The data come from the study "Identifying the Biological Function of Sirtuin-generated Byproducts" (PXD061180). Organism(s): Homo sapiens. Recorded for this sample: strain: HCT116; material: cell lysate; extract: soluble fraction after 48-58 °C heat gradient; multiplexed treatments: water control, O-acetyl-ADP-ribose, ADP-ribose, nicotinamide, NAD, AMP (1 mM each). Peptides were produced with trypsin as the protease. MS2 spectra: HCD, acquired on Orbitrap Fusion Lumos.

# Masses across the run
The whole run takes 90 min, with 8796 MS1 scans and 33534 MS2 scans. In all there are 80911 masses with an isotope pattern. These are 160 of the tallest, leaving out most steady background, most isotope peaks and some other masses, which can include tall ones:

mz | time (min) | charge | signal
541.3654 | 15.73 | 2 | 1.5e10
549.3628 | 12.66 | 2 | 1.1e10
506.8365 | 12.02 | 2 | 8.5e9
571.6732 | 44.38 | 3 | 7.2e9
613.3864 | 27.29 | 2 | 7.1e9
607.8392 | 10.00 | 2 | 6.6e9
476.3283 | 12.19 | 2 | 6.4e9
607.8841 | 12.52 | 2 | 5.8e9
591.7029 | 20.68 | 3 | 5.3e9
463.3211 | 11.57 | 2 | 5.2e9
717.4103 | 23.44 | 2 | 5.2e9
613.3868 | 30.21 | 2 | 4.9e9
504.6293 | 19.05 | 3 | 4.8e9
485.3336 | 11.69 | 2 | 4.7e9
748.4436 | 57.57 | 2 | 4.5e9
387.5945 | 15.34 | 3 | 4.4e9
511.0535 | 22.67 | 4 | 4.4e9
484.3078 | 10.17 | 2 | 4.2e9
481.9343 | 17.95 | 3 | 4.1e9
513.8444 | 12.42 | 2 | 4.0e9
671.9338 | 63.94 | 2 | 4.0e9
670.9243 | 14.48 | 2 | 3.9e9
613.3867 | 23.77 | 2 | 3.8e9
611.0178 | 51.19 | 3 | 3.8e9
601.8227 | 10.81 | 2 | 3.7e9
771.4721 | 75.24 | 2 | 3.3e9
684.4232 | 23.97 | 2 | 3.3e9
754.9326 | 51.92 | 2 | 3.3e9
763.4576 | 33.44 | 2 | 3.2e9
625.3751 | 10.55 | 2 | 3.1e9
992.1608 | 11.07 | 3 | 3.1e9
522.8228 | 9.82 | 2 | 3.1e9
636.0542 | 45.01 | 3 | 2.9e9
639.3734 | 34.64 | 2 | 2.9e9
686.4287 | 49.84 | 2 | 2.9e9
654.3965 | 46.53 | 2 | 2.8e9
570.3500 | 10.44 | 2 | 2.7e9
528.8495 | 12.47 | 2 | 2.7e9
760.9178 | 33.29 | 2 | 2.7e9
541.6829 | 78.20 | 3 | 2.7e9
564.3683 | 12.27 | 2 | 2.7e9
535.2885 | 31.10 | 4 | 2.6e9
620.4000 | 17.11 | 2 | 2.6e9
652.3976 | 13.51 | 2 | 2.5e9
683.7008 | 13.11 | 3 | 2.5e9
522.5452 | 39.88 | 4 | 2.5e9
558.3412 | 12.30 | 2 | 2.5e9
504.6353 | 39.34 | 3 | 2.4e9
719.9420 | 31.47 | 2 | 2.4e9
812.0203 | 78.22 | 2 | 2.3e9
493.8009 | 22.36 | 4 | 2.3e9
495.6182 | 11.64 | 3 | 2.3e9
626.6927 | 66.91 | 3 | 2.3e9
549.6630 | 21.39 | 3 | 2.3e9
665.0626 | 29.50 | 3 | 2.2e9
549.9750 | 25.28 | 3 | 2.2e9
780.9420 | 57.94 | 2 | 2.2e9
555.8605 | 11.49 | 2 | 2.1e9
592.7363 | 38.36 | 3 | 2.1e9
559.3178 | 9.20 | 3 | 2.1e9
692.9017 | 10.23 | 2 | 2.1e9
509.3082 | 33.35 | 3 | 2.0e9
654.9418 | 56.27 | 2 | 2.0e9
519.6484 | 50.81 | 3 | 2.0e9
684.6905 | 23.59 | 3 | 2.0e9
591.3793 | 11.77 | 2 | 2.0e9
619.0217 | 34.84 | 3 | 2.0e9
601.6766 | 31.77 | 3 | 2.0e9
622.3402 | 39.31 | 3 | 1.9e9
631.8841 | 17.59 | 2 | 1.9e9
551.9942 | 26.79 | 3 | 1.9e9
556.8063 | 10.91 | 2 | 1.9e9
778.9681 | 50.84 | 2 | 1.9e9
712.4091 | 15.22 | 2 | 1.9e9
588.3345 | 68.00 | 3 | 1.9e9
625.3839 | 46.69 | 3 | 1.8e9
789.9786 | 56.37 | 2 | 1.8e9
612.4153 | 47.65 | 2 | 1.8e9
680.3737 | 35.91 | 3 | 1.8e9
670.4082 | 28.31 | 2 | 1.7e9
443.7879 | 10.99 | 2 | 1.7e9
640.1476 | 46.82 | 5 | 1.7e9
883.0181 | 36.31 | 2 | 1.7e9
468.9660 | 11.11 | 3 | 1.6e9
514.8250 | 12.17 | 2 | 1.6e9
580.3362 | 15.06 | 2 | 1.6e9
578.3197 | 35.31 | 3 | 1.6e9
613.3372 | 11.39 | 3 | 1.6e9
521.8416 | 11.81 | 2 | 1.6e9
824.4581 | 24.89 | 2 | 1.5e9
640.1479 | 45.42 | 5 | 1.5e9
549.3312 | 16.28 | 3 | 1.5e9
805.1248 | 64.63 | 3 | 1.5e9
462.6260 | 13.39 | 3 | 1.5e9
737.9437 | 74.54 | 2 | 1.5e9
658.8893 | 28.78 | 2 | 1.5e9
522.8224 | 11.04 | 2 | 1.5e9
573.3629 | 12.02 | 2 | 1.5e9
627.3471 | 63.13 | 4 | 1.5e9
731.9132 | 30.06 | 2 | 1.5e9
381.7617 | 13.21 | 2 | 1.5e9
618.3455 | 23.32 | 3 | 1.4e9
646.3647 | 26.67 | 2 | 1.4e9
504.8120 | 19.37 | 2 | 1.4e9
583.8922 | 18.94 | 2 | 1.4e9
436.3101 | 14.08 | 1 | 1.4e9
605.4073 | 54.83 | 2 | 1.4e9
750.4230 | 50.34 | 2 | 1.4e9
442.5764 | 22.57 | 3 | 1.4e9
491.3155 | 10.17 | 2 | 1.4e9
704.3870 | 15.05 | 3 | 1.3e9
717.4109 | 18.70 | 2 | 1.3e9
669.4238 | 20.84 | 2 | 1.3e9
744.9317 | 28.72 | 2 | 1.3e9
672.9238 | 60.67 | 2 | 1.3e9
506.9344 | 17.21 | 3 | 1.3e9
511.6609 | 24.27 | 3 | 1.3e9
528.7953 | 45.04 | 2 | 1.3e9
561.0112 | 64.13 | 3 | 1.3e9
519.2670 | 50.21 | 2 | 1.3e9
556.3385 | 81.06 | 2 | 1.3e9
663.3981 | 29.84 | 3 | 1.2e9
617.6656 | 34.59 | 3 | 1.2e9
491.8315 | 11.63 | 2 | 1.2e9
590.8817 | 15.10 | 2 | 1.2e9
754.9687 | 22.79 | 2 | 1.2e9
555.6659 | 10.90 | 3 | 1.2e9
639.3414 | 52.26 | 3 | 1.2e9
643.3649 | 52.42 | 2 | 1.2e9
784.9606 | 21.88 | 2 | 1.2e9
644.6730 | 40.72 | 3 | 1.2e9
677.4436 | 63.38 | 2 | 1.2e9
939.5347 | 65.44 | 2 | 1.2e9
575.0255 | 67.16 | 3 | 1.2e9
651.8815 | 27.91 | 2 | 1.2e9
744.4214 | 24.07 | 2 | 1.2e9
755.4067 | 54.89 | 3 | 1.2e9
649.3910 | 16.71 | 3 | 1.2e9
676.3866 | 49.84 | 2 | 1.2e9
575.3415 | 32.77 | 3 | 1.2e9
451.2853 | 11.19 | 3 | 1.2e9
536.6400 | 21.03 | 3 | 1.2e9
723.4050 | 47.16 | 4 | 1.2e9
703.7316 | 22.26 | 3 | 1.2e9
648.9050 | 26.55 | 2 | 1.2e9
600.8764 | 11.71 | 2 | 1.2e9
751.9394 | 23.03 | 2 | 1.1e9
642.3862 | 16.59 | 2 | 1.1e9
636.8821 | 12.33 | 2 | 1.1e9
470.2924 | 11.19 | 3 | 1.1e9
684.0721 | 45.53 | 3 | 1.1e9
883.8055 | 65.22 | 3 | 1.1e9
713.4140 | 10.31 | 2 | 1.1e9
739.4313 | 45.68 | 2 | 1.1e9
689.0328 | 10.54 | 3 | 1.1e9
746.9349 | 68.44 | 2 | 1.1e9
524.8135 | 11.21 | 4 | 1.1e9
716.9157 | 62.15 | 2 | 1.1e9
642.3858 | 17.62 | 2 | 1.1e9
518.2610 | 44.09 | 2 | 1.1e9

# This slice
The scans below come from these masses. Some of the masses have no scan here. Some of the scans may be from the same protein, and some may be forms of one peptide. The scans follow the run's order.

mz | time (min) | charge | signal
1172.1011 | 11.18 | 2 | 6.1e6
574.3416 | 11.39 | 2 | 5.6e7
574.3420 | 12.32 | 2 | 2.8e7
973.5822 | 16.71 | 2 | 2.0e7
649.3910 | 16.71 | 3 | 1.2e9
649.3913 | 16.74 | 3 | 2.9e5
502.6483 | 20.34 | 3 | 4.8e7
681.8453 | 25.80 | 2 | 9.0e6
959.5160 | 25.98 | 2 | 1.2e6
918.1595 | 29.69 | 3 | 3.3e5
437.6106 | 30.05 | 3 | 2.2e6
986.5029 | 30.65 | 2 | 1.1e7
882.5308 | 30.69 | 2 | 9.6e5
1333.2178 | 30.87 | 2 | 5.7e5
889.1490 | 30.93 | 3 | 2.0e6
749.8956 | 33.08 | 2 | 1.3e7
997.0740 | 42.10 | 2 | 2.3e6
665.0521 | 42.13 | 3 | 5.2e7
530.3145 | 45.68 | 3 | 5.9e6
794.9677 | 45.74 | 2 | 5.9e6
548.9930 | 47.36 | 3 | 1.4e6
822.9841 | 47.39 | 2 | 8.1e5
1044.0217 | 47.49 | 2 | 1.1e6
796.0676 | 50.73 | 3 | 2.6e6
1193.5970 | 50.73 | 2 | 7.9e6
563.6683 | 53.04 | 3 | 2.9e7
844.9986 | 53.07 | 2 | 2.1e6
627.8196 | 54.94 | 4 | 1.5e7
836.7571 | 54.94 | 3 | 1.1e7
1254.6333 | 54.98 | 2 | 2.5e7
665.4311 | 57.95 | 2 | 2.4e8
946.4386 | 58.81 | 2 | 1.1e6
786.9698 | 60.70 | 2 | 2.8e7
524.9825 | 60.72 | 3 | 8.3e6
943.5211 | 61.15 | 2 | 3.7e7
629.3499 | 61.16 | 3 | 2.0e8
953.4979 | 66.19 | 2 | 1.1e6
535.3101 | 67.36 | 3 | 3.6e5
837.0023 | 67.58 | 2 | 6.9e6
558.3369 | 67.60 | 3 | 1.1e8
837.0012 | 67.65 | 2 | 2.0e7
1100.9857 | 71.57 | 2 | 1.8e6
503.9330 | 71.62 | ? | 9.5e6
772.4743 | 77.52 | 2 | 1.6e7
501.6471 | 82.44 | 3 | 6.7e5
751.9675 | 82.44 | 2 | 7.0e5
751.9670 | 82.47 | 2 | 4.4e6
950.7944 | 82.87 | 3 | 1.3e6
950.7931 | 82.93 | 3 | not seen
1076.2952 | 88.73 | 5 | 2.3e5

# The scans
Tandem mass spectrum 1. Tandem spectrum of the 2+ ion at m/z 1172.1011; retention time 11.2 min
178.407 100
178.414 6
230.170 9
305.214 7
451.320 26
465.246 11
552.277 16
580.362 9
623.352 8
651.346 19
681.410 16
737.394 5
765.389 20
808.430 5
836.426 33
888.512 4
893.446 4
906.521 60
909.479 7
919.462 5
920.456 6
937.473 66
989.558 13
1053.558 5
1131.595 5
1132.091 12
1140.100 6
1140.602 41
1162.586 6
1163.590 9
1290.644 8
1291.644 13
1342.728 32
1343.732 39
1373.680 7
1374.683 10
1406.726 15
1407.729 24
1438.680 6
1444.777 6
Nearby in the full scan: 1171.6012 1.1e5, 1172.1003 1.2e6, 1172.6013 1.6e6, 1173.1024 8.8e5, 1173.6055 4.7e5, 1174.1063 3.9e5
Plausible peptides:
1) [+304.2071]-C[+57.0215]SVNATPQQM[+15.9949]PQTEK[+304.2071] [secure]
Protein: Presequence protease, mitochondrial (PITRM1, Q5JRX3)
Fragment annotation: 305.21 is tag ion, 451.32 is y1, 465.25 is b1, 552.28 is b2, 580.36 is y2, 623.35 is a3, 651.35 is b3, 681.41 is y3, 737.39 is a4, 765.39 is b4, 808.43 is a5, 836.43 is b5, 888.51 is y5-H2O, 906.52 is y5, 909.48 is a6, 919.46 is b6-H2O, 937.47 is b6, 989.56 is y6-CH4SO, 1053.56 is y6, 1140.10 is precursor-CH4SO++, 1162.59 is b8, 1163.59 is precursor-NH3++, 1290.64 is b9, 1291.64 is b9 13C, 1342.73 is y9-CH4SO, 1343.73 is y9-CH4SO 13C, 1373.68 is b10-CH4SO, 1374.68 is b10-CH4SO 13C, 1406.73 is y9, 1407.73 is y9 13C

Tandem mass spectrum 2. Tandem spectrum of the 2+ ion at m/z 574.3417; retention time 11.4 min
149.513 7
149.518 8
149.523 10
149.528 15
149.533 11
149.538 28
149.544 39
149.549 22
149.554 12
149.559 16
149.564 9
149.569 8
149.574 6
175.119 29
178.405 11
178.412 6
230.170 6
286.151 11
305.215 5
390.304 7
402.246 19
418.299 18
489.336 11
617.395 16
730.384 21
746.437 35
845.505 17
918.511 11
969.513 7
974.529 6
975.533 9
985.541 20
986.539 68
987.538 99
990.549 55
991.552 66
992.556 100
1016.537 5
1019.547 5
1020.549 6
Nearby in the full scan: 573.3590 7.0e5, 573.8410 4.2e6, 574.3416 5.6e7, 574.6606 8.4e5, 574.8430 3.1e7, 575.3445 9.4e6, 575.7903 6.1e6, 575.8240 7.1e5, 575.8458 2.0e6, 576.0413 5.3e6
Plausible peptides:
1) [+304.2071]-IAQEVQR [secure]
Protein: Negative elongation factor C/D (NELFCD, Q8IXH7)
Fragment annotation: 175.12 is y1, 286.15 is y2-NH3, 305.22 is tag ion, 390.30 is a1, 402.25 is y3, 418.30 is b1, 489.34 is b2, 617.40 is b3, 730.38 is y6, 746.44 is b4, 845.51 is b5

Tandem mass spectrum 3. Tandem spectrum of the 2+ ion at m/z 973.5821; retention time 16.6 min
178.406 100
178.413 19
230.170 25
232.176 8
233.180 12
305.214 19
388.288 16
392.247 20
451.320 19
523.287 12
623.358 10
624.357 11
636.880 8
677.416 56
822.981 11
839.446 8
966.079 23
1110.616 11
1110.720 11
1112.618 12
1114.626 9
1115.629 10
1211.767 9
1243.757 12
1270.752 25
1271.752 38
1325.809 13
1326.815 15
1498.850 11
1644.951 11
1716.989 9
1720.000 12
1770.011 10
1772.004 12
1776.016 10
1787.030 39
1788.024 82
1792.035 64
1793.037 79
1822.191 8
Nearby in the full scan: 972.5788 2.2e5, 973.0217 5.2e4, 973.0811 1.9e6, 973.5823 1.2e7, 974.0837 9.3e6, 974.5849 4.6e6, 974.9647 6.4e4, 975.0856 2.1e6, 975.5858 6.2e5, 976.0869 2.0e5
Plausible peptides:
1) [+304.2071]-SMVNTK[+304.2071]PEK[+304.2071] [probable]
Protein: Hsp90 co-chaperone Cdc37 (CDC37, Q16543)
Fragment annotation: 305.21 is tag ion, 392.25 is b1, 451.32 is y1, 523.29 is b2, 677.42 is y3

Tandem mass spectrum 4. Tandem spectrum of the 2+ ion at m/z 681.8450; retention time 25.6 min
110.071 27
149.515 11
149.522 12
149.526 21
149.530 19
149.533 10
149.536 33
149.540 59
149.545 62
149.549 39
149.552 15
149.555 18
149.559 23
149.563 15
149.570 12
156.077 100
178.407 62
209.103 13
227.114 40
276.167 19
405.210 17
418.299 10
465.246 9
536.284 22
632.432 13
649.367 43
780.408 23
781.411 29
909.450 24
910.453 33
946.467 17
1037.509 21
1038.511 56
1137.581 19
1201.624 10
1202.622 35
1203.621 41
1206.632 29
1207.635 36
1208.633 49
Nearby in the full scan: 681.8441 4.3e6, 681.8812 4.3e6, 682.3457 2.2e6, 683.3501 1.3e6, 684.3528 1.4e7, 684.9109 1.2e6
Plausible peptides:
1) [+304.2071]-C[+57.0215]ALMEQVAH [secure]
Protein: Hsp90 co-chaperone Cdc37 (CDC37, Q16543)
Fragment annotation: 110.07 is immonium H, 156.08 is y1, 209.10 is y2-H2O, 227.11 is y2, 465.25 is b1, 536.28 is b2, 649.37 is b3, 780.41 is b4, 909.45 is b5, 1037.51 is b6

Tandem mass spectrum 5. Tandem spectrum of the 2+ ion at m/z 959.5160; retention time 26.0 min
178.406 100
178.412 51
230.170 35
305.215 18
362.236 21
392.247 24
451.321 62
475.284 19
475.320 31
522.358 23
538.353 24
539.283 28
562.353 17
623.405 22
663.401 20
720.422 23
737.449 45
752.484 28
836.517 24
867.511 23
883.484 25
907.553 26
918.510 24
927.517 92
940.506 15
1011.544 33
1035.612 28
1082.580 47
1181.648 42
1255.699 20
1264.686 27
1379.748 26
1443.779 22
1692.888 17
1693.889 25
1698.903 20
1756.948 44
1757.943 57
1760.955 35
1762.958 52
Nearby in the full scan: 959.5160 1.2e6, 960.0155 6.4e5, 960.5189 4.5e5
Plausible peptides:
1) [+304.2071]-SM[+15.9949]PW[+15.9949]NVDTLSK[+304.2071] [favoured]
Protein: Hsp90 co-chaperone Cdc37 (CDC37, Q16543), if the peptide is right
Fragment annotation: 305.22 is tag ion, 392.25 is b1, 451.32 is y1, 475.28 is y6-NH3++, 538.35 is y2, 539.28 is b2, 752.48 is y4, 867.51 is y5, 927.52 is precursor-CH4SO++, 1264.69 is y8-H2O, 1379.75 is y9

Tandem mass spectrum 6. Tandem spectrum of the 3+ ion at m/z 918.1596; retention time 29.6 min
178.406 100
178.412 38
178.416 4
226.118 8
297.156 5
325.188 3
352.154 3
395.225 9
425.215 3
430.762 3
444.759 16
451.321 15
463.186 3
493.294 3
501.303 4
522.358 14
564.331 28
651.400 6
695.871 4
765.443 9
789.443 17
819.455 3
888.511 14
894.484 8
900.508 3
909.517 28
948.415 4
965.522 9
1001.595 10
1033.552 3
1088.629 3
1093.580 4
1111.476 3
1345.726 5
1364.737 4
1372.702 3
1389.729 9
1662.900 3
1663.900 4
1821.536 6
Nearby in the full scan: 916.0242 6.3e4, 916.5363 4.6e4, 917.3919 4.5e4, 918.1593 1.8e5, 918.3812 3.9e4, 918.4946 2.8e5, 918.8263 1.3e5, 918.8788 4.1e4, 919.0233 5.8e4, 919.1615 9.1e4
Plausible peptides:
1) [+304.2071]-STAPQVLSTSSPAQQAENEAK[+304.2071] [secure]
Protein: NSFL1 cofactor p47 (NSFL1C, Q9UNZ2)
Fragment annotation: 297.16 is int APQ, 325.19 is int PQV, 425.22 is int PAQQ, 451.32 is y1, 493.29 is b2, 522.36 is y2, 564.33 is b3, 651.40 is y3, 765.44 is y4, 789.44 is b5, 888.51 is b6, 894.48 is y5, 965.52 is y6, 1001.60 is b7, 1088.63 is b8, 1093.58 is y7, 1345.73 is b11-H2O, 1372.70 is y10-NH3, 1389.73 is y10

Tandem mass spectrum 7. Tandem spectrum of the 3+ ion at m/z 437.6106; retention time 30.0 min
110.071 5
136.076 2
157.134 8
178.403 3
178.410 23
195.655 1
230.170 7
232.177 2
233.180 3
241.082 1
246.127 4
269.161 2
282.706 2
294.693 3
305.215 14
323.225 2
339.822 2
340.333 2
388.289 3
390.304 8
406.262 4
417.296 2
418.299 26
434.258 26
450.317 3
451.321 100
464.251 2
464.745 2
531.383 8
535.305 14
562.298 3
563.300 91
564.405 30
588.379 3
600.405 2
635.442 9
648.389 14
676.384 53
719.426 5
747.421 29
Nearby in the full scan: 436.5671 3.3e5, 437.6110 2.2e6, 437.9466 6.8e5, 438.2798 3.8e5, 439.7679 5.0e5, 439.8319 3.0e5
Plausible peptides: unassigned

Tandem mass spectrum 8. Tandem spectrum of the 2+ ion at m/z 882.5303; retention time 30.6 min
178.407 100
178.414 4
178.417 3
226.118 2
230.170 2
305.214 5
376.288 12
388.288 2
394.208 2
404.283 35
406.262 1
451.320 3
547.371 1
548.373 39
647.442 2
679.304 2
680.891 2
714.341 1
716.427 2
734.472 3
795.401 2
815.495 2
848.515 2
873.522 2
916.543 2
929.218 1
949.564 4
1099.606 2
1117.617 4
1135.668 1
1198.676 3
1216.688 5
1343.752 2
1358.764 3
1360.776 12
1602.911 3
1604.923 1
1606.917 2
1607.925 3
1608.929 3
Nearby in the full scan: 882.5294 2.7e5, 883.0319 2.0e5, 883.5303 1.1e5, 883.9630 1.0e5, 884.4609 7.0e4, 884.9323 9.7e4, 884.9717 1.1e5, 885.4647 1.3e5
Plausible peptides:
1) [+304.2071]-VPQSVTNSVPK[+304.2071] [secure]
Protein: Rho GTPase-activating protein 32 (ARHGAP32, A7KAX9)
Fragment annotation: 226.12 is int PQ, 305.21 is tag ion, 376.29 is a1, 404.28 is b1, 451.32 is y1, 548.37 is y2, 647.44 is y3, 680.89 is y10++, 716.43 is b4, 734.47 is y4, 815.50 is b5, 848.52 is y5, 873.52 is precursor-H2O++, 916.54 is b6, 949.56 is y6, 1099.61 is b8-H2O, 1117.62 is b8, 1135.67 is y8, 1198.68 is b9-H2O, 1216.69 is b9, 1343.75 is y10-NH3, 1360.78 is y10

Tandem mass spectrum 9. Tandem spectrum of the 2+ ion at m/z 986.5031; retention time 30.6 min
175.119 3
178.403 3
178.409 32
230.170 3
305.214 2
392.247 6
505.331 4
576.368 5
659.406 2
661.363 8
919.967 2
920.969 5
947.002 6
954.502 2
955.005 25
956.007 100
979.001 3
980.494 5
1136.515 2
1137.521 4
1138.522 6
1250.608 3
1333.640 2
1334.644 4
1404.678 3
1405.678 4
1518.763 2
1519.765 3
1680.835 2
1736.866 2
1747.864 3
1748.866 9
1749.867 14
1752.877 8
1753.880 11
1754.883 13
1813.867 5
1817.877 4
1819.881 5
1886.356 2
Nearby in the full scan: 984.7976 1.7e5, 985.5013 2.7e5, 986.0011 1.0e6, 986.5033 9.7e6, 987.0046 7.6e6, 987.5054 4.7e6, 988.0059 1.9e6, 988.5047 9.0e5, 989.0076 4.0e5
Plausible peptides:
1) [+304.2071]-SLAM[+15.9949]LGSSEDNTALSR [probable]
Protein: Sorting nexin-1 (SNX1, Q13596)
Fragment annotation: 175.12 is y1, 305.21 is tag ion, 392.25 is b1, 505.33 is b2, 576.37 is b3, 659.41 is b4-CH4SO, 661.36 is y6, 954.50 is precursor-CH4SO++, 1136.52 is y11

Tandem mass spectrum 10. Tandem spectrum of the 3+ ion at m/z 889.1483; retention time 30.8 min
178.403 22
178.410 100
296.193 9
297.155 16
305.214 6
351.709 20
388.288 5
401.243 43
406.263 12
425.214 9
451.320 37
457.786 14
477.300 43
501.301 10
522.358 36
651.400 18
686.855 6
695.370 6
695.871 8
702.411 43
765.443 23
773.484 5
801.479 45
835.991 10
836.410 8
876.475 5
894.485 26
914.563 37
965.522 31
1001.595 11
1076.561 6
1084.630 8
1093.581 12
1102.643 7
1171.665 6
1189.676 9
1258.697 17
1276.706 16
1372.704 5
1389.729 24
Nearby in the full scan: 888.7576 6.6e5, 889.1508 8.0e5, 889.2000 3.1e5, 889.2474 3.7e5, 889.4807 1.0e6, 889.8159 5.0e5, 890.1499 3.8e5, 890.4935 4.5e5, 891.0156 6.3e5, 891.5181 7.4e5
Compared with scan 6, the neutral mass is about 87.03 Da lighter. Recurring here: scan 6's y1, y2, y3, y4, y5, y6, y7 and y10. Moved by the same mass: that scan's b2 to 406.26 (b1 here), b3 to 477.30 (b2 here), b5 to 702.41 (b4 here), b6 to 801.48 (b5 here), b7 to 914.56 (b6 here).
Plausible peptides:
1) [+304.2071]-TAPQVLSTSSPAQQAENEAK[+304.2071] [secure]
Protein: NSFL1 cofactor p47 (NSFL1C, Q9UNZ2)
Fragment annotation: 297.16 is int APQ, 305.21 is tag ion, 406.26 is b1, 425.21 is int PAQQ, 451.32 is y1, 477.30 is b2, 522.36 is y2, 651.40 is y3, 686.86 is y10-NH3++, 695.37 is y10++, 695.87 is y10++ 13C, 702.41 is b4, 765.44 is y4, 773.48 is a5, 801.48 is b5, 876.48 is y5-H2O, 894.49 is y5, 914.56 is b6, 965.52 is y6, 1001.60 is b7, 1076.56 is y7-NH3, 1084.63 is b8-H2O, 1093.58 is y7, 1102.64 is b8, 1171.67 is b9-H2O, 1189.68 is b9, 1258.70 is b10-H2O, 1276.71 is b10, 1372.70 is y10-NH3, 1389.73 is y10

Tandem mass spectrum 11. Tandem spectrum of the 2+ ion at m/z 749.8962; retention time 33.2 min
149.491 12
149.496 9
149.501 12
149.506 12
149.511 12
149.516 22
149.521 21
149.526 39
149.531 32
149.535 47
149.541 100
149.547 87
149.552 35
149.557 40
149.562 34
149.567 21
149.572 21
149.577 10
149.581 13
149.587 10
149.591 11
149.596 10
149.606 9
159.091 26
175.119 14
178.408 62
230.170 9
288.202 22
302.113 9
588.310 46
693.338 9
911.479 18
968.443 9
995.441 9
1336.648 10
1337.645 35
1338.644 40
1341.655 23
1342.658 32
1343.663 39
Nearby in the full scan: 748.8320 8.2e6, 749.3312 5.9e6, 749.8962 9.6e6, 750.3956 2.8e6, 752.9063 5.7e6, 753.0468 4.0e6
Plausible peptides:
1) [+304.2071]-SGFSLDNGELR [probable]
Protein: NSFL1 cofactor p47 (NSFL1C, Q9UNZ2)
Fragment annotation: 175.12 is y1, 288.20 is y2, 588.31 is y5, 911.48 is b6

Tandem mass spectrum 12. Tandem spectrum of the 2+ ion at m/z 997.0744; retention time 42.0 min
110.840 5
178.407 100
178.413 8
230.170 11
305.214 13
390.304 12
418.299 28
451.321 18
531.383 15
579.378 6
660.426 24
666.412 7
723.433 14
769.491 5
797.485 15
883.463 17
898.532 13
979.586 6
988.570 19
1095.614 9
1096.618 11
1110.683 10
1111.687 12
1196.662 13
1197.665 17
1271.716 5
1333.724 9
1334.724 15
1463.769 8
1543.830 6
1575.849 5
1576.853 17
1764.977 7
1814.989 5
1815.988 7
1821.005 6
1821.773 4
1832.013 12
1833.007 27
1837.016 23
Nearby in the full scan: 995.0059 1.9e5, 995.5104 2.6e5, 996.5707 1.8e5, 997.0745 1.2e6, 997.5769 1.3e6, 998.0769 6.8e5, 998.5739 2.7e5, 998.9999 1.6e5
Plausible peptides:
1) [+304.2071]-ILEHTVLC[+57.0215]GSQK[+304.2071] [secure]
Protein: Presequence protease, mitochondrial (PITRM1, Q5JRX3)
Fragment annotation: 305.21 is tag ion, 390.30 is a1, 418.30 is b1, 451.32 is y1, 531.38 is b2, 579.38 is y2, 660.43 is b3, 666.41 is y3, 723.43 is y4, 769.49 is a4, 797.49 is b4, 883.46 is y5, 898.53 is b5, 979.59 is b6-H2O, 988.57 is precursor-NH3++, 1095.61 is y7, 1096.62 is y7 13C, 1110.68 is b7, 1111.69 is b7 13C, 1196.66 is y8, 1197.67 is y8 13C, 1333.72 is y9, 1575.85 is y11

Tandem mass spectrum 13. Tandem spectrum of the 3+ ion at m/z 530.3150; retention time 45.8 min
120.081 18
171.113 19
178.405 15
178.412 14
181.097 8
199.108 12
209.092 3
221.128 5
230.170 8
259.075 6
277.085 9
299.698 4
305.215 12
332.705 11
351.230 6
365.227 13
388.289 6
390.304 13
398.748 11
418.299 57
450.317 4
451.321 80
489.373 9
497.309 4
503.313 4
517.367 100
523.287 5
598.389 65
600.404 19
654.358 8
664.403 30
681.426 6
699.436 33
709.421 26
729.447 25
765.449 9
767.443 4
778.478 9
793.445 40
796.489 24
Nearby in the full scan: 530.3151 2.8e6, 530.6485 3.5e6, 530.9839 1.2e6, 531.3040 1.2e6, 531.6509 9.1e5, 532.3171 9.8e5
Plausible peptides:
1) [+304.2071]-LVM[+15.9949]EPTFK[+304.2071] [secure]
Protein: Presequence protease, mitochondrial (PITRM1, Q5JRX3)
Fragment annotation: 120.08 is immonium F, 171.11 is int PT-CO, 181.10 is int PT-H2O, 199.11 is int PT, 259.08 is int M[+15.9949]E-H2O, 277.09 is int M[+15.9949]E, 299.70 is y2++, 305.22 is tag ion, 390.30 is a1, 398.75 is y4++, 418.30 is b1, 451.32 is y1, 489.37 is a2, 517.37 is b2, 598.39 is y2, 600.40 is b3-CH4SO, 664.40 is b3, 681.43 is y3-H2O, 699.44 is y3, 729.45 is b4-CH4SO, 765.45 is a4, 778.48 is y4-H2O, 793.45 is b4, 796.49 is y4

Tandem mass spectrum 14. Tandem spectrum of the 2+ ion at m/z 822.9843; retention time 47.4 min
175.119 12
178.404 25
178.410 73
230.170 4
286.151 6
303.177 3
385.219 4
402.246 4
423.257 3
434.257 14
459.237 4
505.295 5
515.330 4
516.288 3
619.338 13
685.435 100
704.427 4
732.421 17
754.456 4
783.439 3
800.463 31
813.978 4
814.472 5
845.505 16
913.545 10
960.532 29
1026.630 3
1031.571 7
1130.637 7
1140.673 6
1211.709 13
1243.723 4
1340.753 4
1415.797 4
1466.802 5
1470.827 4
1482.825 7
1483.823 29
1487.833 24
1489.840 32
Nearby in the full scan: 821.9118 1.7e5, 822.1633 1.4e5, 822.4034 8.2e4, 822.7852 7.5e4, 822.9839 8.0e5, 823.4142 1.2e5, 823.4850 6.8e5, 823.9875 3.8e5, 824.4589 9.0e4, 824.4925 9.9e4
Plausible peptides:
1) [+304.2071]-EANLLN[+0.9840]AVIVQR [secure]
Protein: NSFL1 cofactor p47 (NSFL1C, Q9UNZ2)
Fragment annotation: 175.12 is y1, 286.15 is y2-NH3, 303.18 is y2, 385.22 is y3-NH3, 402.25 is y3, 434.26 is b1, 505.30 is b2, 515.33 is y4, 619.34 is b3, 685.44 is y6, 704.43 is a4, 732.42 is b4, 783.44 is y7-NH3, 800.46 is y7, 813.98 is precursor-H2O++, 814.47 is precursor-NH3++, 845.51 is b5, 913.55 is y8, 960.53 is b6, 1026.63 is y9, 1031.57 is b7, 1130.64 is b8, 1140.67 is y10, 1211.71 is y11, 1243.72 is b9

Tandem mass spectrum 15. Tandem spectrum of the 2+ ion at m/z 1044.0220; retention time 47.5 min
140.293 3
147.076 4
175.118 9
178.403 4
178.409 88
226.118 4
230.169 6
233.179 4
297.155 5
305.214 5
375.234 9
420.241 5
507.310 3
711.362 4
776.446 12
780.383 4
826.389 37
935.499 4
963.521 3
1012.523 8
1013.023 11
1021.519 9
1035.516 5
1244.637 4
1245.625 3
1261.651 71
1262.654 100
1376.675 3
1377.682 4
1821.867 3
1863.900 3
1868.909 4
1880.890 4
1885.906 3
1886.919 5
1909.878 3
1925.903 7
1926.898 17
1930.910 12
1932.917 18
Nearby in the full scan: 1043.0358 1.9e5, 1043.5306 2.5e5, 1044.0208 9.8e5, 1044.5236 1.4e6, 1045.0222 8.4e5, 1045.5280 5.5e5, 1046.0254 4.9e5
Plausible peptides:
1) [+304.2071]-S[+27.9949]YQDPSNAQFLESIR [uncertain]
Protein: NSFL1 cofactor p47 (NSFL1C, Q9UNZ2), if the peptide is right
Fragment annotation: 175.12 is y1, 305.21 is tag ion, 375.23 is y3, 420.24 is b1, 711.36 is b3, 826.39 is b4, 963.52 is y8, 1261.65 is y11, 1262.65 is y11 13C, 1376.68 is y12, 1377.68 is y12 13C

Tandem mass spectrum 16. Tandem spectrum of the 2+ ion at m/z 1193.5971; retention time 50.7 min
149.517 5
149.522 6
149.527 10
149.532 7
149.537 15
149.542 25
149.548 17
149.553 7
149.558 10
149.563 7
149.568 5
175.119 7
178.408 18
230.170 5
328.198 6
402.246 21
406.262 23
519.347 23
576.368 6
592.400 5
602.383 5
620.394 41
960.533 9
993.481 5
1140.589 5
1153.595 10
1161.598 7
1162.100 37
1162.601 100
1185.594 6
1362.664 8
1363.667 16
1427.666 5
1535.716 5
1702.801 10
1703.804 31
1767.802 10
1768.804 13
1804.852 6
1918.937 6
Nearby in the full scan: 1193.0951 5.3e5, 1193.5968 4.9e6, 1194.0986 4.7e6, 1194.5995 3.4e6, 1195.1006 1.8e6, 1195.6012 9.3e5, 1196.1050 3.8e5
Plausible peptides:
1) [+304.2071]-TLTPAGDLQETFSGM[+15.9949]DQVR [probable]
Protein: Presequence protease, mitochondrial (PITRM1, Q5JRX3)
Fragment annotation: 175.12 is y1, 402.25 is y3, 406.26 is b1, 519.35 is b2, 592.40 is a3, 602.38 is b3-H2O, 620.39 is b3, 960.53 is b7, 1161.60 is precursor-CH4SO++, 1362.66 is y12-CH4SO, 1702.80 is y16-CH4SO

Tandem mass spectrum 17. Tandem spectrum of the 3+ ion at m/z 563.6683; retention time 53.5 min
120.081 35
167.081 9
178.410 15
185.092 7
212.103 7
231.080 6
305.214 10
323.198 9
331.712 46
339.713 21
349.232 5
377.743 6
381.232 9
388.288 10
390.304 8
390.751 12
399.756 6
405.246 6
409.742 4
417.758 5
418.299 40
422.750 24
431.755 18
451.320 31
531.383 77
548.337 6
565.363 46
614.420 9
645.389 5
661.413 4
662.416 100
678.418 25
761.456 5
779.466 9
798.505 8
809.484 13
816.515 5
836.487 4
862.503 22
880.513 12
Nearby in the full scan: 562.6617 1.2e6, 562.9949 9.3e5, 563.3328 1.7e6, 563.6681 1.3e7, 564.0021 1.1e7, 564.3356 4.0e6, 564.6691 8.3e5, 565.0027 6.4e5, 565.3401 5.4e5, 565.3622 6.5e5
Plausible peptides:
1) [+304.2071]-ILM[+15.9949]TTFPNK[+304.2071] [secure]
Protein: NSFL1 cofactor p47 (NSFL1C, Q9UNZ2)
Fragment annotation: 120.08 is immonium F, 212.10 is int PN, 305.21 is tag ion, 323.20 is y3-NH3++, 331.71 is y3++, 390.30 is a1, 405.25 is y4++, 418.30 is b1, 451.32 is y1, 531.38 is b2, 548.34 is y2-NH3, 565.36 is y2, 614.42 is b3-CH4SO, 645.39 is y3-NH3, 662.42 is y3, 678.42 is b3, 761.46 is b4-H2O, 779.47 is b4, 809.48 is y4, 816.52 is b5-CH4SO, 862.50 is b5-H2O, 880.51 is b5

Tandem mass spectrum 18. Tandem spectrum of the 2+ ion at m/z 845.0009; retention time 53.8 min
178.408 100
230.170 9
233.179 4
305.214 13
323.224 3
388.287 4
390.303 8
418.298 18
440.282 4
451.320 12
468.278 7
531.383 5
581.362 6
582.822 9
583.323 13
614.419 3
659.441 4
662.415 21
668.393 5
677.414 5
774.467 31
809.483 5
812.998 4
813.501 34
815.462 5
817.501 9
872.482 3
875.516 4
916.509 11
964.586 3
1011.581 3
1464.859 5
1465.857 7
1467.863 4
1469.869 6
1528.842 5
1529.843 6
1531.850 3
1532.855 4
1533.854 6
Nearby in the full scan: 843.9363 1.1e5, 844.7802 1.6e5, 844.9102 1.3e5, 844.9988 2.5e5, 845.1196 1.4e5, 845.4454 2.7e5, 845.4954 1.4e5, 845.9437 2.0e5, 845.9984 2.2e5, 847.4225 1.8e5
The same neutral mass as scan 17, in a different charge state and at about the same time. The peaks in common include scan 17's b1, b2, y1, y3 and y4.
Plausible peptides:
1) [+304.2071]-ILM[+15.9949]TTFPNK[+304.2071] [secure]
Protein: NSFL1 cofactor p47 (NSFL1C, Q9UNZ2)
Fragment annotation: 305.21 is tag ion, 390.30 is a1, 418.30 is b1, 451.32 is y1, 531.38 is b2, 614.42 is b3-CH4SO, 662.42 is y3, 809.48 is y4, 813.00 is precursor-CH4SO++, 1011.58 is y6

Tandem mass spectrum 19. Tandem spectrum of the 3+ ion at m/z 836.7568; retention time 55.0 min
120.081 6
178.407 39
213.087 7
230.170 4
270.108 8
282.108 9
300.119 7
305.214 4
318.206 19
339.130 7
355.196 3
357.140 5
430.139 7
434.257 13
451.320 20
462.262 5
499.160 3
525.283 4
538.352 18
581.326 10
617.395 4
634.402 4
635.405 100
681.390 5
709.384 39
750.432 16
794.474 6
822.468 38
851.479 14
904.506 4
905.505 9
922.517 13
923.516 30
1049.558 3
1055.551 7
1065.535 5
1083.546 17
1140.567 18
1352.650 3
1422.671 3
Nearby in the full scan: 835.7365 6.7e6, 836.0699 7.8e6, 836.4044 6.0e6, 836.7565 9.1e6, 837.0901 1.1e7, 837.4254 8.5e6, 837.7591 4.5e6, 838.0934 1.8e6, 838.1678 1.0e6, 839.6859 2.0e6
Plausible peptides:
1) [+304.2071]-EFQITC[+57.0215]GPDSFATDPSK[+304.2071] [secure]
Protein: Presequence protease, mitochondrial (PITRM1, Q5JRX3)
Fragment annotation: 120.08 is immonium F, 213.09 is int PD, 270.11 is int GPD, 282.11 is int PDS-H2O, 300.12 is int PDS, 305.21 is tag ion, 318.21 is y3++, 357.14 is int GPDS, 430.14 is int C[+57.0215]GPD, 434.26 is b1, 451.32 is y1, 538.35 is y2, 581.33 is b2, 617.40 is y3-H2O, 635.41 is y3, 681.39 is a3, 709.38 is b3, 750.43 is y4, 794.47 is a4, 822.47 is b4, 851.48 is y5, 904.51 is y6-H2O, 905.51 is b5-H2O, 922.52 is y6, 923.52 is b5, 1055.55 is a6, 1065.54 is b6-H2O, 1083.55 is b6, 1140.57 is b7, 1352.65 is b9

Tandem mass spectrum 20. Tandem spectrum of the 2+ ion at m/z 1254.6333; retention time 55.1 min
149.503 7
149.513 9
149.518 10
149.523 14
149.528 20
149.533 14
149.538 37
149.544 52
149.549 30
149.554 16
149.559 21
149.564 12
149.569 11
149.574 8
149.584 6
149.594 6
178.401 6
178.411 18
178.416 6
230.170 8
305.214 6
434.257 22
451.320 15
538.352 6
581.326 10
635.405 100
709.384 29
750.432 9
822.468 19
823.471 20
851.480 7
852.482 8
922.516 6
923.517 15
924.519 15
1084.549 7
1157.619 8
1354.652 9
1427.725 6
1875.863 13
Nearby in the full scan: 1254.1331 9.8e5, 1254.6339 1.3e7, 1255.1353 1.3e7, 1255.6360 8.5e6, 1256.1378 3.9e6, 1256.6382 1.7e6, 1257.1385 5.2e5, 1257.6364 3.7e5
Same neutral mass as scan 19, at another charge and at about the same time. The peaks in common include that scan's b4, b5, y1, y2, y3, y4, y5 and y6.
Plausible peptides:
1) [+304.2071]-EFQITC[+57.0215]GPDSFATDPSK[+304.2071] [secure]
Protein: Presequence protease, mitochondrial (PITRM1, Q5JRX3)
Fragment annotation: 305.21 is tag ion, 434.26 is b1, 451.32 is y1, 538.35 is y2, 581.33 is b2, 635.41 is y3, 709.38 is b3, 750.43 is y4, 822.47 is b4, 851.48 is y5, 852.48 is y5 13C, 922.52 is y6, 923.52 is b5, 924.52 is b5 13C

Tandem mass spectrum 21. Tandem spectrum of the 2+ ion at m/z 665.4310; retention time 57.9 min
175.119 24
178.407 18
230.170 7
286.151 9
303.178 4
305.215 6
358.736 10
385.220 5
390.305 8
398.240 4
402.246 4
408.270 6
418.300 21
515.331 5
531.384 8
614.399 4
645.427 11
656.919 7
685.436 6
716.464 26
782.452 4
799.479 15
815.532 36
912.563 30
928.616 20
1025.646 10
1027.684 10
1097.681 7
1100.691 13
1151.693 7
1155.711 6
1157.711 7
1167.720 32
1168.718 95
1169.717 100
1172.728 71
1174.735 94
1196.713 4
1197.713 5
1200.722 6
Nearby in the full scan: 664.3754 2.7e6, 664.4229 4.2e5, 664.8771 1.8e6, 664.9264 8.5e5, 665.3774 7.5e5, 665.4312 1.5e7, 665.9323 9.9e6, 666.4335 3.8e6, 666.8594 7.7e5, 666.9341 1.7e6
Against scan 14, the neutral mass is about 315.11 Da lighter. Shared peaks include that scan's y1, y2, y3, y4 and y6. Shifted by that mass: that scan's b6 to 645.43 (b3 here), b7 to 716.46 (b4 here), b8 to 815.53 (b5 here), b9 to 928.62 (b6 here).
Plausible peptides:
1) [+304.2071]-LLNAVIVQR [secure]
Protein: NSFL1 cofactor p47 (NSFL1C, Q9UNZ2)
Fragment annotation: 175.12 is y1, 286.15 is y2-NH3, 303.18 is y2, 305.22 is tag ion, 385.22 is y3-NH3, 390.31 is a1, 398.24 is int LNAV, 402.25 is y3, 418.30 is b1, 515.33 is y4, 531.38 is b2, 614.40 is y5, 645.43 is b3, 656.92 is precursor-NH3++, 685.44 is y6, 716.46 is b4, 782.45 is y7-NH3, 799.48 is y7, 815.53 is b5, 912.56 is y8, 928.62 is b6, 1027.68 is b7

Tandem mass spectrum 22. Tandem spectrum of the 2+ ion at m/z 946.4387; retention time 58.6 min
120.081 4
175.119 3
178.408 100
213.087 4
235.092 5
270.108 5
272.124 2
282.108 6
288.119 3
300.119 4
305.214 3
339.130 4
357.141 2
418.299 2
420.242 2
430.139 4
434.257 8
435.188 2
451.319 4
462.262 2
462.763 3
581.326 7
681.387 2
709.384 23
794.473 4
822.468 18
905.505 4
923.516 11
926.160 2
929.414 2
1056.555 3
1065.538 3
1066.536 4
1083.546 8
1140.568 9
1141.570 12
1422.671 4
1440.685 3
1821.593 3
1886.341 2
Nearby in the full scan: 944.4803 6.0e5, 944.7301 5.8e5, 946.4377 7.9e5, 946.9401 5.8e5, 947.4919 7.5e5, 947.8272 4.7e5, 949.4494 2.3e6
Against scan 19, the neutral mass is about 616.39 Da lighter. Shared peaks include scan 19's b1, b2, b3, b4, b5, b6 and b7. Shifted by that mass: scan 19's y5 to 235.09 (y2 here).
Plausible peptides:
1) [+304.2071]-EFQITC[+57.0215]GPDSFATD [secure]
Protein: Presequence protease, mitochondrial (PITRM1, Q5JRX3)
Fragment annotation: 120.08 is immonium F, 235.09 is y2, 270.11 is int GPD, 282.11 is int PDS-H2O, 288.12 is y3-H2O, 300.12 is int PDS, 305.21 is tag ion, 357.14 is int GPDS, 430.14 is int C[+57.0215]GPD, 434.26 is b1, 435.19 is y4-H2O, 581.33 is b2, 681.39 is a3, 709.38 is b3, 794.47 is a4, 822.47 is b4, 905.51 is b5-H2O, 923.52 is b5, 1065.54 is b6-H2O, 1083.55 is b6, 1140.57 is b7, 1141.57 is b7 13C

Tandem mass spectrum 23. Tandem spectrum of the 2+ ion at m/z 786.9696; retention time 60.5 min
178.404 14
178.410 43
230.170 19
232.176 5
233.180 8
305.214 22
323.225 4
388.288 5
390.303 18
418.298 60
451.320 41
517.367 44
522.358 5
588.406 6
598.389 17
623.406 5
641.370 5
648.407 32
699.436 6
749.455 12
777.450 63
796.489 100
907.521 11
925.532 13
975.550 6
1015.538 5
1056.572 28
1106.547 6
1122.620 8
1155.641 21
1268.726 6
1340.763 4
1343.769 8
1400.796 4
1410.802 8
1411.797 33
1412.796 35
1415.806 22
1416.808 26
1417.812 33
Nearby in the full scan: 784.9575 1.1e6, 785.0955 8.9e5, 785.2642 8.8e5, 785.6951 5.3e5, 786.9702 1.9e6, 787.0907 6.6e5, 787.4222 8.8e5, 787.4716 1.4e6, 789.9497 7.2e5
Relative to scan 13, this peptide measures about 16.00 Da lighter. Shared peaks include scan 13's b1, b2, y1, y2, y3 and y4. Moved by the same mass: that scan's b3 to 648.41, b4 to 777.45.
Plausible peptides:
1) [+304.2071]-LVMEPTFK[+304.2071] [secure]
Protein: Presequence protease, mitochondrial (PITRM1, Q5JRX3)
Fragment annotation: 305.21 is tag ion, 390.30 is a1, 418.30 is b1, 451.32 is y1, 517.37 is b2, 598.39 is y2, 648.41 is b3, 699.44 is y3, 749.46 is a4, 777.45 is b4, 796.49 is y4, 907.52 is y5-H2O, 925.53 is y5, 975.55 is b6, 1056.57 is y6, 1122.62 is b7, 1155.64 is y7

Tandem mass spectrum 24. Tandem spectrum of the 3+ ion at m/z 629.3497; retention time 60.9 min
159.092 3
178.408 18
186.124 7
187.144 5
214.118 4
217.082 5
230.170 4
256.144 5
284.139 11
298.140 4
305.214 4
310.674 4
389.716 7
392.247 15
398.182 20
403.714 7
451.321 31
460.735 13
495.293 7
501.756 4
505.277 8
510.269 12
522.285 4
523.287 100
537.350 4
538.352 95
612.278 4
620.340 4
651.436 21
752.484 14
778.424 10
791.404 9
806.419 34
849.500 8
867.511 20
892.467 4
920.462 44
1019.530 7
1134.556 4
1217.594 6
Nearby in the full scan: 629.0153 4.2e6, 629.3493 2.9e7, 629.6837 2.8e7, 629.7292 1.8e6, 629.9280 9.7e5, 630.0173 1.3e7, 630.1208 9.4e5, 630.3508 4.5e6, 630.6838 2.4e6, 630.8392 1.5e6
Plausible peptides:
1) [+304.2071]-SMPWNVDTLSK[+304.2071] [secure]
Protein: Hsp90 co-chaperone Cdc37 (CDC37, Q16543)
Fragment annotation: 159.09 is immonium W, 186.12 is int NV-CO, 214.12 is int NV, 217.08 is int DT, 256.14 is int PW-CO, 284.14 is int PW, 305.21 is tag ion, 392.25 is b1, 398.18 is int PWN, 451.32 is y1, 495.29 is a2, 505.28 is b2-H2O, 523.29 is b2, 538.35 is y2, 612.28 is int PWNVD, 620.34 is b3, 651.44 is y3, 752.48 is y4, 778.42 is a4, 806.42 is b4, 849.50 is y5-H2O, 867.51 is y5, 892.47 is a5, 920.46 is b5, 1019.53 is b6, 1134.56 is b7, 1217.59 is b8-H2O

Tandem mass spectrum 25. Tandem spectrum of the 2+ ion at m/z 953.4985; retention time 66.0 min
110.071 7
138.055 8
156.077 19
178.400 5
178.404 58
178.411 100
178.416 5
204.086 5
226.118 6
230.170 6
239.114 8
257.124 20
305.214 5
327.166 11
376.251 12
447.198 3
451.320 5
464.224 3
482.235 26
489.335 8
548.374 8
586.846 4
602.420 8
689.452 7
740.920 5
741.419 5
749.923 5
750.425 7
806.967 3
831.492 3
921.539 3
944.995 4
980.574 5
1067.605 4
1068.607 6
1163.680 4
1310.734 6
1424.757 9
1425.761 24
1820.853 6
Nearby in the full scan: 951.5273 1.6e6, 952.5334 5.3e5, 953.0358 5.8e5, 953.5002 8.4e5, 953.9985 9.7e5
Plausible peptides: unidentified

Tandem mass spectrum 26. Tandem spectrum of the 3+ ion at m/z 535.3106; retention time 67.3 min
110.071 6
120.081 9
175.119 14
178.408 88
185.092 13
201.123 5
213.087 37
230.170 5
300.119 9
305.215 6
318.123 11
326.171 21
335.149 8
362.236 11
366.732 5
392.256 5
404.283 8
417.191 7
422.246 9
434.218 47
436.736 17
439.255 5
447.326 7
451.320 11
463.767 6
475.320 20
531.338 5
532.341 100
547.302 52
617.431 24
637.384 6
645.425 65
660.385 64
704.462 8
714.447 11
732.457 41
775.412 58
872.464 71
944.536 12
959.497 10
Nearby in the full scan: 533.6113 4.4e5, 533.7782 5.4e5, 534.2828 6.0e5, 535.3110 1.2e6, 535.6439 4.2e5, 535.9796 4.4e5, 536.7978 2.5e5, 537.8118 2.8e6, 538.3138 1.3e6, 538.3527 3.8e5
Plausible peptides:
1) [+304.2071]-GLGLSPDLIVC[+57.0215]R [secure]
Protein: CTP synthase 2 (CTPS2, Q9NRF8)
Fragment annotation: 175.12 is y1, 185.09 is int SP, 201.12 is int LS, 213.09 is int PD, 300.12 is int SPD, 305.22 is tag ion, 318.12 is y2-NH3, 326.17 is int PDL, 335.15 is y2, 362.24 is b1, 417.19 is y3-NH3, 434.22 is y3, 436.74 is y7++, 439.26 is int PDLI, 447.33 is a2, 475.32 is b2, 532.34 is b3, 547.30 is y4, 617.43 is a4, 645.43 is b4, 660.39 is y5, 704.46 is a5, 714.45 is b5-H2O, 732.46 is b5, 775.41 is y6, 872.46 is y7, 944.54 is b7, 959.50 is y8

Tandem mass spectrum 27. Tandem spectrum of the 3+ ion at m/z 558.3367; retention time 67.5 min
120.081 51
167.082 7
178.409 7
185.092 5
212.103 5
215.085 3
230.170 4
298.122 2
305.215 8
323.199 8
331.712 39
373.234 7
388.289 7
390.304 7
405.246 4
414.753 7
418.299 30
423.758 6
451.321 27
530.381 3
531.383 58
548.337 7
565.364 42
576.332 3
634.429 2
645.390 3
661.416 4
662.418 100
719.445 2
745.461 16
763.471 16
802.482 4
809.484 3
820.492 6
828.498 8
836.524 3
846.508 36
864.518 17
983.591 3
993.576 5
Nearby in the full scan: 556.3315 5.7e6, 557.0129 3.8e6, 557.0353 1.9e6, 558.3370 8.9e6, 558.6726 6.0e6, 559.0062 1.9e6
Relative to scan 17, this peptide measures about 15.99 Da lighter. Recurring here: that scan's b1, b2, y1, y2, y3++, y4 and y4++. Moved by the same mass: scan 17's b3 to 662.42, b4 to 763.47, b5 to 864.52.
Plausible peptides:
1) [+304.2071]-ILMTTFPNK[+304.2071] [secure]
Protein: NSFL1 cofactor p47 (NSFL1C, Q9UNZ2)
Fragment annotation: 120.08 is immonium F, 212.10 is int PN, 305.22 is tag ion, 323.20 is y3-NH3++, 331.71 is y3++, 390.30 is a1, 405.25 is y4++, 418.30 is b1, 451.32 is y1, 531.38 is b2, 548.34 is y2-NH3, 565.36 is y2, 634.43 is a3, 645.39 is y3-NH3, 662.42 is b3, 745.46 is b4-H2O, 763.47 is b4, 809.48 is y4, 836.52 is a5, 846.51 is b5-H2O, 864.52 is b5, 993.58 is b6-H2O

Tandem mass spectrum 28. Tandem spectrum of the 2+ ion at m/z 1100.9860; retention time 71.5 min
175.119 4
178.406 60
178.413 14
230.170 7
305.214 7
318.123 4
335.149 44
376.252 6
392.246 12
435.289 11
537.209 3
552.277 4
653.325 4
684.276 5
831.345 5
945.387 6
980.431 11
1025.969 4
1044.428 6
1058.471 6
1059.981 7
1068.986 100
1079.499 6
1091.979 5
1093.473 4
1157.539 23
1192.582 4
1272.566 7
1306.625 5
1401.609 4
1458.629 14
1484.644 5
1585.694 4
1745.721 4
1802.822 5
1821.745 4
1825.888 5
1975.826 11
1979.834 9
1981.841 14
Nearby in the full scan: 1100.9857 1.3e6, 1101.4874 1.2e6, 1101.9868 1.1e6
Plausible peptides:
1) [+304.2071]-SC[+57.0215]TM[+15.9949]EDVLNFFSDC[+57.0215]R [secure]
Protein: G-rich sequence factor 1 (GRSF1, Q12849)
Fragment annotation: 175.12 is y1, 305.21 is tag ion, 318.12 is y2-NH3, 335.15 is y2, 392.25 is b1, 537.21 is y4, 552.28 is b2, 653.33 is b3, 684.28 is y5, 831.35 is y6, 945.39 is y7, 980.43 is b6-CH4SO, 1044.43 is b6, 1058.47 is y8, 1068.99 is precursor-CH4SO++, 1079.50 is b7-CH4SO, 1091.98 is precursor-H2O++, 1157.54 is y9, 1192.58 is b8-CH4SO, 1272.57 is y10, 1306.63 is b9-CH4SO, 1401.61 is y11, 1484.64 is y12-CH4SO, 1585.69 is y13-CH4SO, 1745.72 is y14-CH4SO, 1802.82 is b13-CH4SO

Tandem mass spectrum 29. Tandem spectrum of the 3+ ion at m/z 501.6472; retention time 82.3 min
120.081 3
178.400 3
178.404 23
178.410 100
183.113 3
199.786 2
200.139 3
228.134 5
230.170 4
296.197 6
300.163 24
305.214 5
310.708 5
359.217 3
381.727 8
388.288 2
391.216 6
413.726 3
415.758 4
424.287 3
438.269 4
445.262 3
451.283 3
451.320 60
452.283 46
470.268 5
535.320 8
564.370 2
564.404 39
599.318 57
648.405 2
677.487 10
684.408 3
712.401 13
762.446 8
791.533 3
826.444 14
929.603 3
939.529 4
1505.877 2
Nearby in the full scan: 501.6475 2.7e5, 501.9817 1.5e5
Plausible peptides:
1) [+304.2071]-FM[+15.9949]INLLK[+304.2071] [secure]
Protein: Protein VAC14 homolog (VAC14, Q08AM6)
Fragment annotation: 120.08 is immonium F, 200.14 is int IN-CO, 228.13 is int IN, 305.21 is tag ion, 424.29 is a1, 451.32 is y1, 452.28 is b1, 535.32 is b2-CH4SO, 564.40 is y2, 599.32 is b2, 648.41 is b3-CH4SO, 677.49 is y3, 684.41 is a3, 712.40 is b3, 762.45 is b4-CH4SO, 791.53 is y4, 826.44 is b4, 939.53 is b5

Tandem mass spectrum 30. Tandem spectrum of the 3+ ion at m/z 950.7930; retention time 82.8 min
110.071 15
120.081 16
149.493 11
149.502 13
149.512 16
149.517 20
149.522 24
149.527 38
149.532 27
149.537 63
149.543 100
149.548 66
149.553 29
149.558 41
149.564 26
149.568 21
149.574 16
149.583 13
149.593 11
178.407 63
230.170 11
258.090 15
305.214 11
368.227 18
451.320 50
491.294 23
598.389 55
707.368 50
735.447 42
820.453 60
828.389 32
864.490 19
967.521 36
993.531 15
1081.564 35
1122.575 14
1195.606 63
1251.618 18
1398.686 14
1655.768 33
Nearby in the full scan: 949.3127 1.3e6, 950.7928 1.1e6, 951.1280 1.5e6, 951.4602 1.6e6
Plausible peptides:
1) [+304.2071]-WSEIFNNPC[+57.0215]FEEEEHFK[+304.2071] [secure]
Protein: Presequence protease, mitochondrial (PITRM1, Q5JRX3)
Fragment annotation: 110.07 is immonium H, 120.08 is immonium F, 258.09 is int PC[+57.0215], 305.21 is tag ion, 368.23 is y3++, 451.32 is y1, 491.29 is b1, 598.39 is y2, 707.37 is b3, 735.45 is y3, 820.45 is b4, 828.39 is y10++, 864.49 is y4, 967.52 is b5, 993.53 is y5, 1081.56 is b6, 1122.58 is y6, 1195.61 is b7, 1251.62 is y7, 1398.69 is y8, 1655.77 is y10

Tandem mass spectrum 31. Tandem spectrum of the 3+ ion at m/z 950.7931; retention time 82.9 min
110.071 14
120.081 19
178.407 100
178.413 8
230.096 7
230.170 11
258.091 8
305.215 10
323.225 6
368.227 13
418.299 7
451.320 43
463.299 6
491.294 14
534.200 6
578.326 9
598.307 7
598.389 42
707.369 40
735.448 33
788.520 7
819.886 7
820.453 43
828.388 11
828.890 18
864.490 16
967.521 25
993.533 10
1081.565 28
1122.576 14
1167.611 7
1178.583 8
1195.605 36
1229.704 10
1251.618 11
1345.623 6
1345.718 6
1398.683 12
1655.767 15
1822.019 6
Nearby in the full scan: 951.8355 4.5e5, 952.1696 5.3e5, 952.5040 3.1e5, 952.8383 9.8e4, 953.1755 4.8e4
The same precursor as scan 30 and at about the same time. The peaks in common include scan 30's y3++, y4, y5, y6, y7, y8, y10 and y10++.
Plausible peptides:
1) [+304.2071]-WSEIFNNPC[+57.0215]FEEEEHFK[+304.2071] [secure]
Protein: Presequence protease, mitochondrial (PITRM1, Q5JRX3)
Fragment annotation: 110.07 is immonium H, 120.08 is immonium F, 230.10 is int PC[+57.0215]-CO, 258.09 is int PC[+57.0215], 305.22 is tag ion, 368.23 is y3++, 451.32 is y1, 463.30 is a1, 491.29 is b1, 534.20 is int PC[+57.0215]FE, 578.33 is b2, 598.39 is y2, 707.37 is b3, 735.45 is y3, 820.45 is b4, 828.39 is y10++, 828.89 is y10++ 13C, 864.49 is y4, 967.52 is b5, 993.53 is y5, 1081.57 is b6, 1122.58 is y6, 1167.61 is a7, 1178.58 is b7-NH3, 1195.61 is b7, 1251.62 is y7, 1398.68 is y8, 1655.77 is y10

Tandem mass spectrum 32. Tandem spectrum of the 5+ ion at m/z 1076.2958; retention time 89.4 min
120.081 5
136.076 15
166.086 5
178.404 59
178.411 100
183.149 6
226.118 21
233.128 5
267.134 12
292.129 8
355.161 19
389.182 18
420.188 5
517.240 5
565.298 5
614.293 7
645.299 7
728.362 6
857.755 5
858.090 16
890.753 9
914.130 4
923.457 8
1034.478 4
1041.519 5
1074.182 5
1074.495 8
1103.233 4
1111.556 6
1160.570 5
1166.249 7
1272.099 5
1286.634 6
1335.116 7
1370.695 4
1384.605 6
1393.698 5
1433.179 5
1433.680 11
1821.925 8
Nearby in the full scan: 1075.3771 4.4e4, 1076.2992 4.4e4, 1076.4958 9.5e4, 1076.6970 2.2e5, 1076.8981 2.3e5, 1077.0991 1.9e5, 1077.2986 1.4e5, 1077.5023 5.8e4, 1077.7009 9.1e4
Plausible peptides: none found

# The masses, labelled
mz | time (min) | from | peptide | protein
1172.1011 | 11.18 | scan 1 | [+304.2071]-C[+57.0215]SVNATPQQM[+15.9949]PQTEK[+304.2071] | PITRM1
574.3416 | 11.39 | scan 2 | [+304.2071]-IAQEVQR | NELFCD
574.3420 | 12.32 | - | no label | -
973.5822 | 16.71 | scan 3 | [+304.2071]-SMVNTK[+304.2071]PEK[+304.2071] | CDC37
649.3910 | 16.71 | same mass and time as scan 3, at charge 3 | [+304.2071]-SMVNTK[+304.2071]PEK[+304.2071] | CDC37
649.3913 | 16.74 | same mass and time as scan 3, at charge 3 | [+304.2071]-SMVNTK[+304.2071]PEK[+304.2071] | CDC37
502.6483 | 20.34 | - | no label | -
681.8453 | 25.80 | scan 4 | [+304.2071]-C[+57.0215]ALMEQVAH | CDC37
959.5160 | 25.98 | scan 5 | [+304.2071]-SM[+15.9949]PW[+15.9949]NVDTLSK[+304.2071] (uncertain) | CDC37, if the peptide is right
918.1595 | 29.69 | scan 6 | [+304.2071]-STAPQVLSTSSPAQQAENEAK[+304.2071] | NSFL1C
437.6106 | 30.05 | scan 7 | no label | -
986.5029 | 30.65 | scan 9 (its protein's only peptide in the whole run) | [+304.2071]-SLAM[+15.9949]LGSSEDNTALSR | SNX1 (rests on one peptide)
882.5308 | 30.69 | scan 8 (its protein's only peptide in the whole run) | [+304.2071]-VPQSVTNSVPK[+304.2071] | ARHGAP32 (rests on one peptide)
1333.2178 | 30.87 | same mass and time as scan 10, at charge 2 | [+304.2071]-TAPQVLSTSSPAQQAENEAK[+304.2071] | NSFL1C
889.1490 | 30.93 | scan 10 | [+304.2071]-TAPQVLSTSSPAQQAENEAK[+304.2071] | NSFL1C
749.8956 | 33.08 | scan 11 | [+304.2071]-SGFSLDNGELR | NSFL1C
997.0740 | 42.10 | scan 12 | [+304.2071]-ILEHTVLC[+57.0215]GSQK[+304.2071] | PITRM1
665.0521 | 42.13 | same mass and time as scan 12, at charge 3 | [+304.2071]-ILEHTVLC[+57.0215]GSQK[+304.2071] | PITRM1
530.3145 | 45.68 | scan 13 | [+304.2071]-LVM[+15.9949]EPTFK[+304.2071] | PITRM1
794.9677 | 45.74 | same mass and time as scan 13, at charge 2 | [+304.2071]-LVM[+15.9949]EPTFK[+304.2071] | PITRM1
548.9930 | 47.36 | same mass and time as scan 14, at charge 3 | [+304.2071]-EANLLN[+0.9840]AVIVQR | NSFL1C
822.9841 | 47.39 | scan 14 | [+304.2071]-EANLLN[+0.9840]AVIVQR | NSFL1C
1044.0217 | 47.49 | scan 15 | [+304.2071]-S[+27.9949]YQDPSNAQFLESIR (only a guess) | NSFL1C, if the peptide is right
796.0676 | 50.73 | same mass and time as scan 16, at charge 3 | [+304.2071]-TLTPAGDLQETFSGM[+15.9949]DQVR | PITRM1
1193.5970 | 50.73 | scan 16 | [+304.2071]-TLTPAGDLQETFSGM[+15.9949]DQVR | PITRM1
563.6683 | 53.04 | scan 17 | [+304.2071]-ILM[+15.9949]TTFPNK[+304.2071] | NSFL1C
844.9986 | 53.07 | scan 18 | [+304.2071]-ILM[+15.9949]TTFPNK[+304.2071] | NSFL1C
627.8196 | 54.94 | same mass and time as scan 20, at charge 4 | [+304.2071]-EFQITC[+57.0215]GPDSFATDPSK[+304.2071] | PITRM1
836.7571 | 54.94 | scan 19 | [+304.2071]-EFQITC[+57.0215]GPDSFATDPSK[+304.2071] | PITRM1
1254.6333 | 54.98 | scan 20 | [+304.2071]-EFQITC[+57.0215]GPDSFATDPSK[+304.2071] | PITRM1
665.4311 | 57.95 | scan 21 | [+304.2071]-LLNAVIVQR | NSFL1C
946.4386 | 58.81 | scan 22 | [+304.2071]-EFQITC[+57.0215]GPDSFATD | PITRM1
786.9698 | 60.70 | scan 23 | [+304.2071]-LVMEPTFK[+304.2071] | PITRM1
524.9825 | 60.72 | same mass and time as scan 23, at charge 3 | [+304.2071]-LVMEPTFK[+304.2071] | PITRM1
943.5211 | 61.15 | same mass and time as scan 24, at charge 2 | [+304.2071]-SMPWNVDTLSK[+304.2071] | CDC37
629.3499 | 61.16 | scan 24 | [+304.2071]-SMPWNVDTLSK[+304.2071] | CDC37
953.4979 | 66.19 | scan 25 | no label | -
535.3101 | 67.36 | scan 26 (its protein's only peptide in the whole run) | [+304.2071]-GLGLSPDLIVC[+57.0215]R | CTPS2 (rests on one peptide)
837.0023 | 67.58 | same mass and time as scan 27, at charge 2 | [+304.2071]-ILMTTFPNK[+304.2071] | NSFL1C
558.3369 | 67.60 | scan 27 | [+304.2071]-ILMTTFPNK[+304.2071] | NSFL1C
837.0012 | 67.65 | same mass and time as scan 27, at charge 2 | [+304.2071]-ILMTTFPNK[+304.2071] | NSFL1C
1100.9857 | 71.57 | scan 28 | [+304.2071]-SC[+57.0215]TM[+15.9949]EDVLNFFSDC[+57.0215]R | GRSF1
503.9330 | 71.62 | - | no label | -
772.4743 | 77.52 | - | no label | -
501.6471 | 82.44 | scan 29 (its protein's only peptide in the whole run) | [+304.2071]-FM[+15.9949]INLLK[+304.2071] | VAC14 (rests on one peptide)
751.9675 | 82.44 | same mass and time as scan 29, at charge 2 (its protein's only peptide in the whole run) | [+304.2071]-FM[+15.9949]INLLK[+304.2071] | VAC14 (rests on one peptide)
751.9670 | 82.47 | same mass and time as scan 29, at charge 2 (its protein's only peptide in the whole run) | [+304.2071]-FM[+15.9949]INLLK[+304.2071] | VAC14 (rests on one peptide)
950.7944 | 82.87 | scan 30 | [+304.2071]-WSEIFNNPC[+57.0215]FEEEEHFK[+304.2071] | PITRM1
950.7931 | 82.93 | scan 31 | [+304.2071]-WSEIFNNPC[+57.0215]FEEEEHFK[+304.2071] | PITRM1
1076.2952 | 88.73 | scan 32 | no label | -

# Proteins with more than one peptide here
- Scans 1, 12, 13, 16, 19, 20, 22, 23, 30 and 31: 7 peptides of Presequence protease, mitochondrial (PITRM1, Q5JRX3). These scans cover residues 105-116, 308-324, 684-700, 729-747, 780-794 and 842-849 of its 1037 residues.
- Scans 3, 4 and 24: 3 peptides of Hsp90 co-chaperone Cdc37 (CDC37, Q16543). These scans cover residues 111-121, 127-135 and 203-211 of its 378 residues. Scan 5 may belong here too.
- Scans 6, 10, 11, 14, 17, 18, 21 and 27: 6 peptides of NSFL1 cofactor p47 (NSFL1C, Q9UNZ2). These scans cover residues 189-199, 262-282, 338-346 and 357-368 of its 370 residues. Scan 15 may belong here too.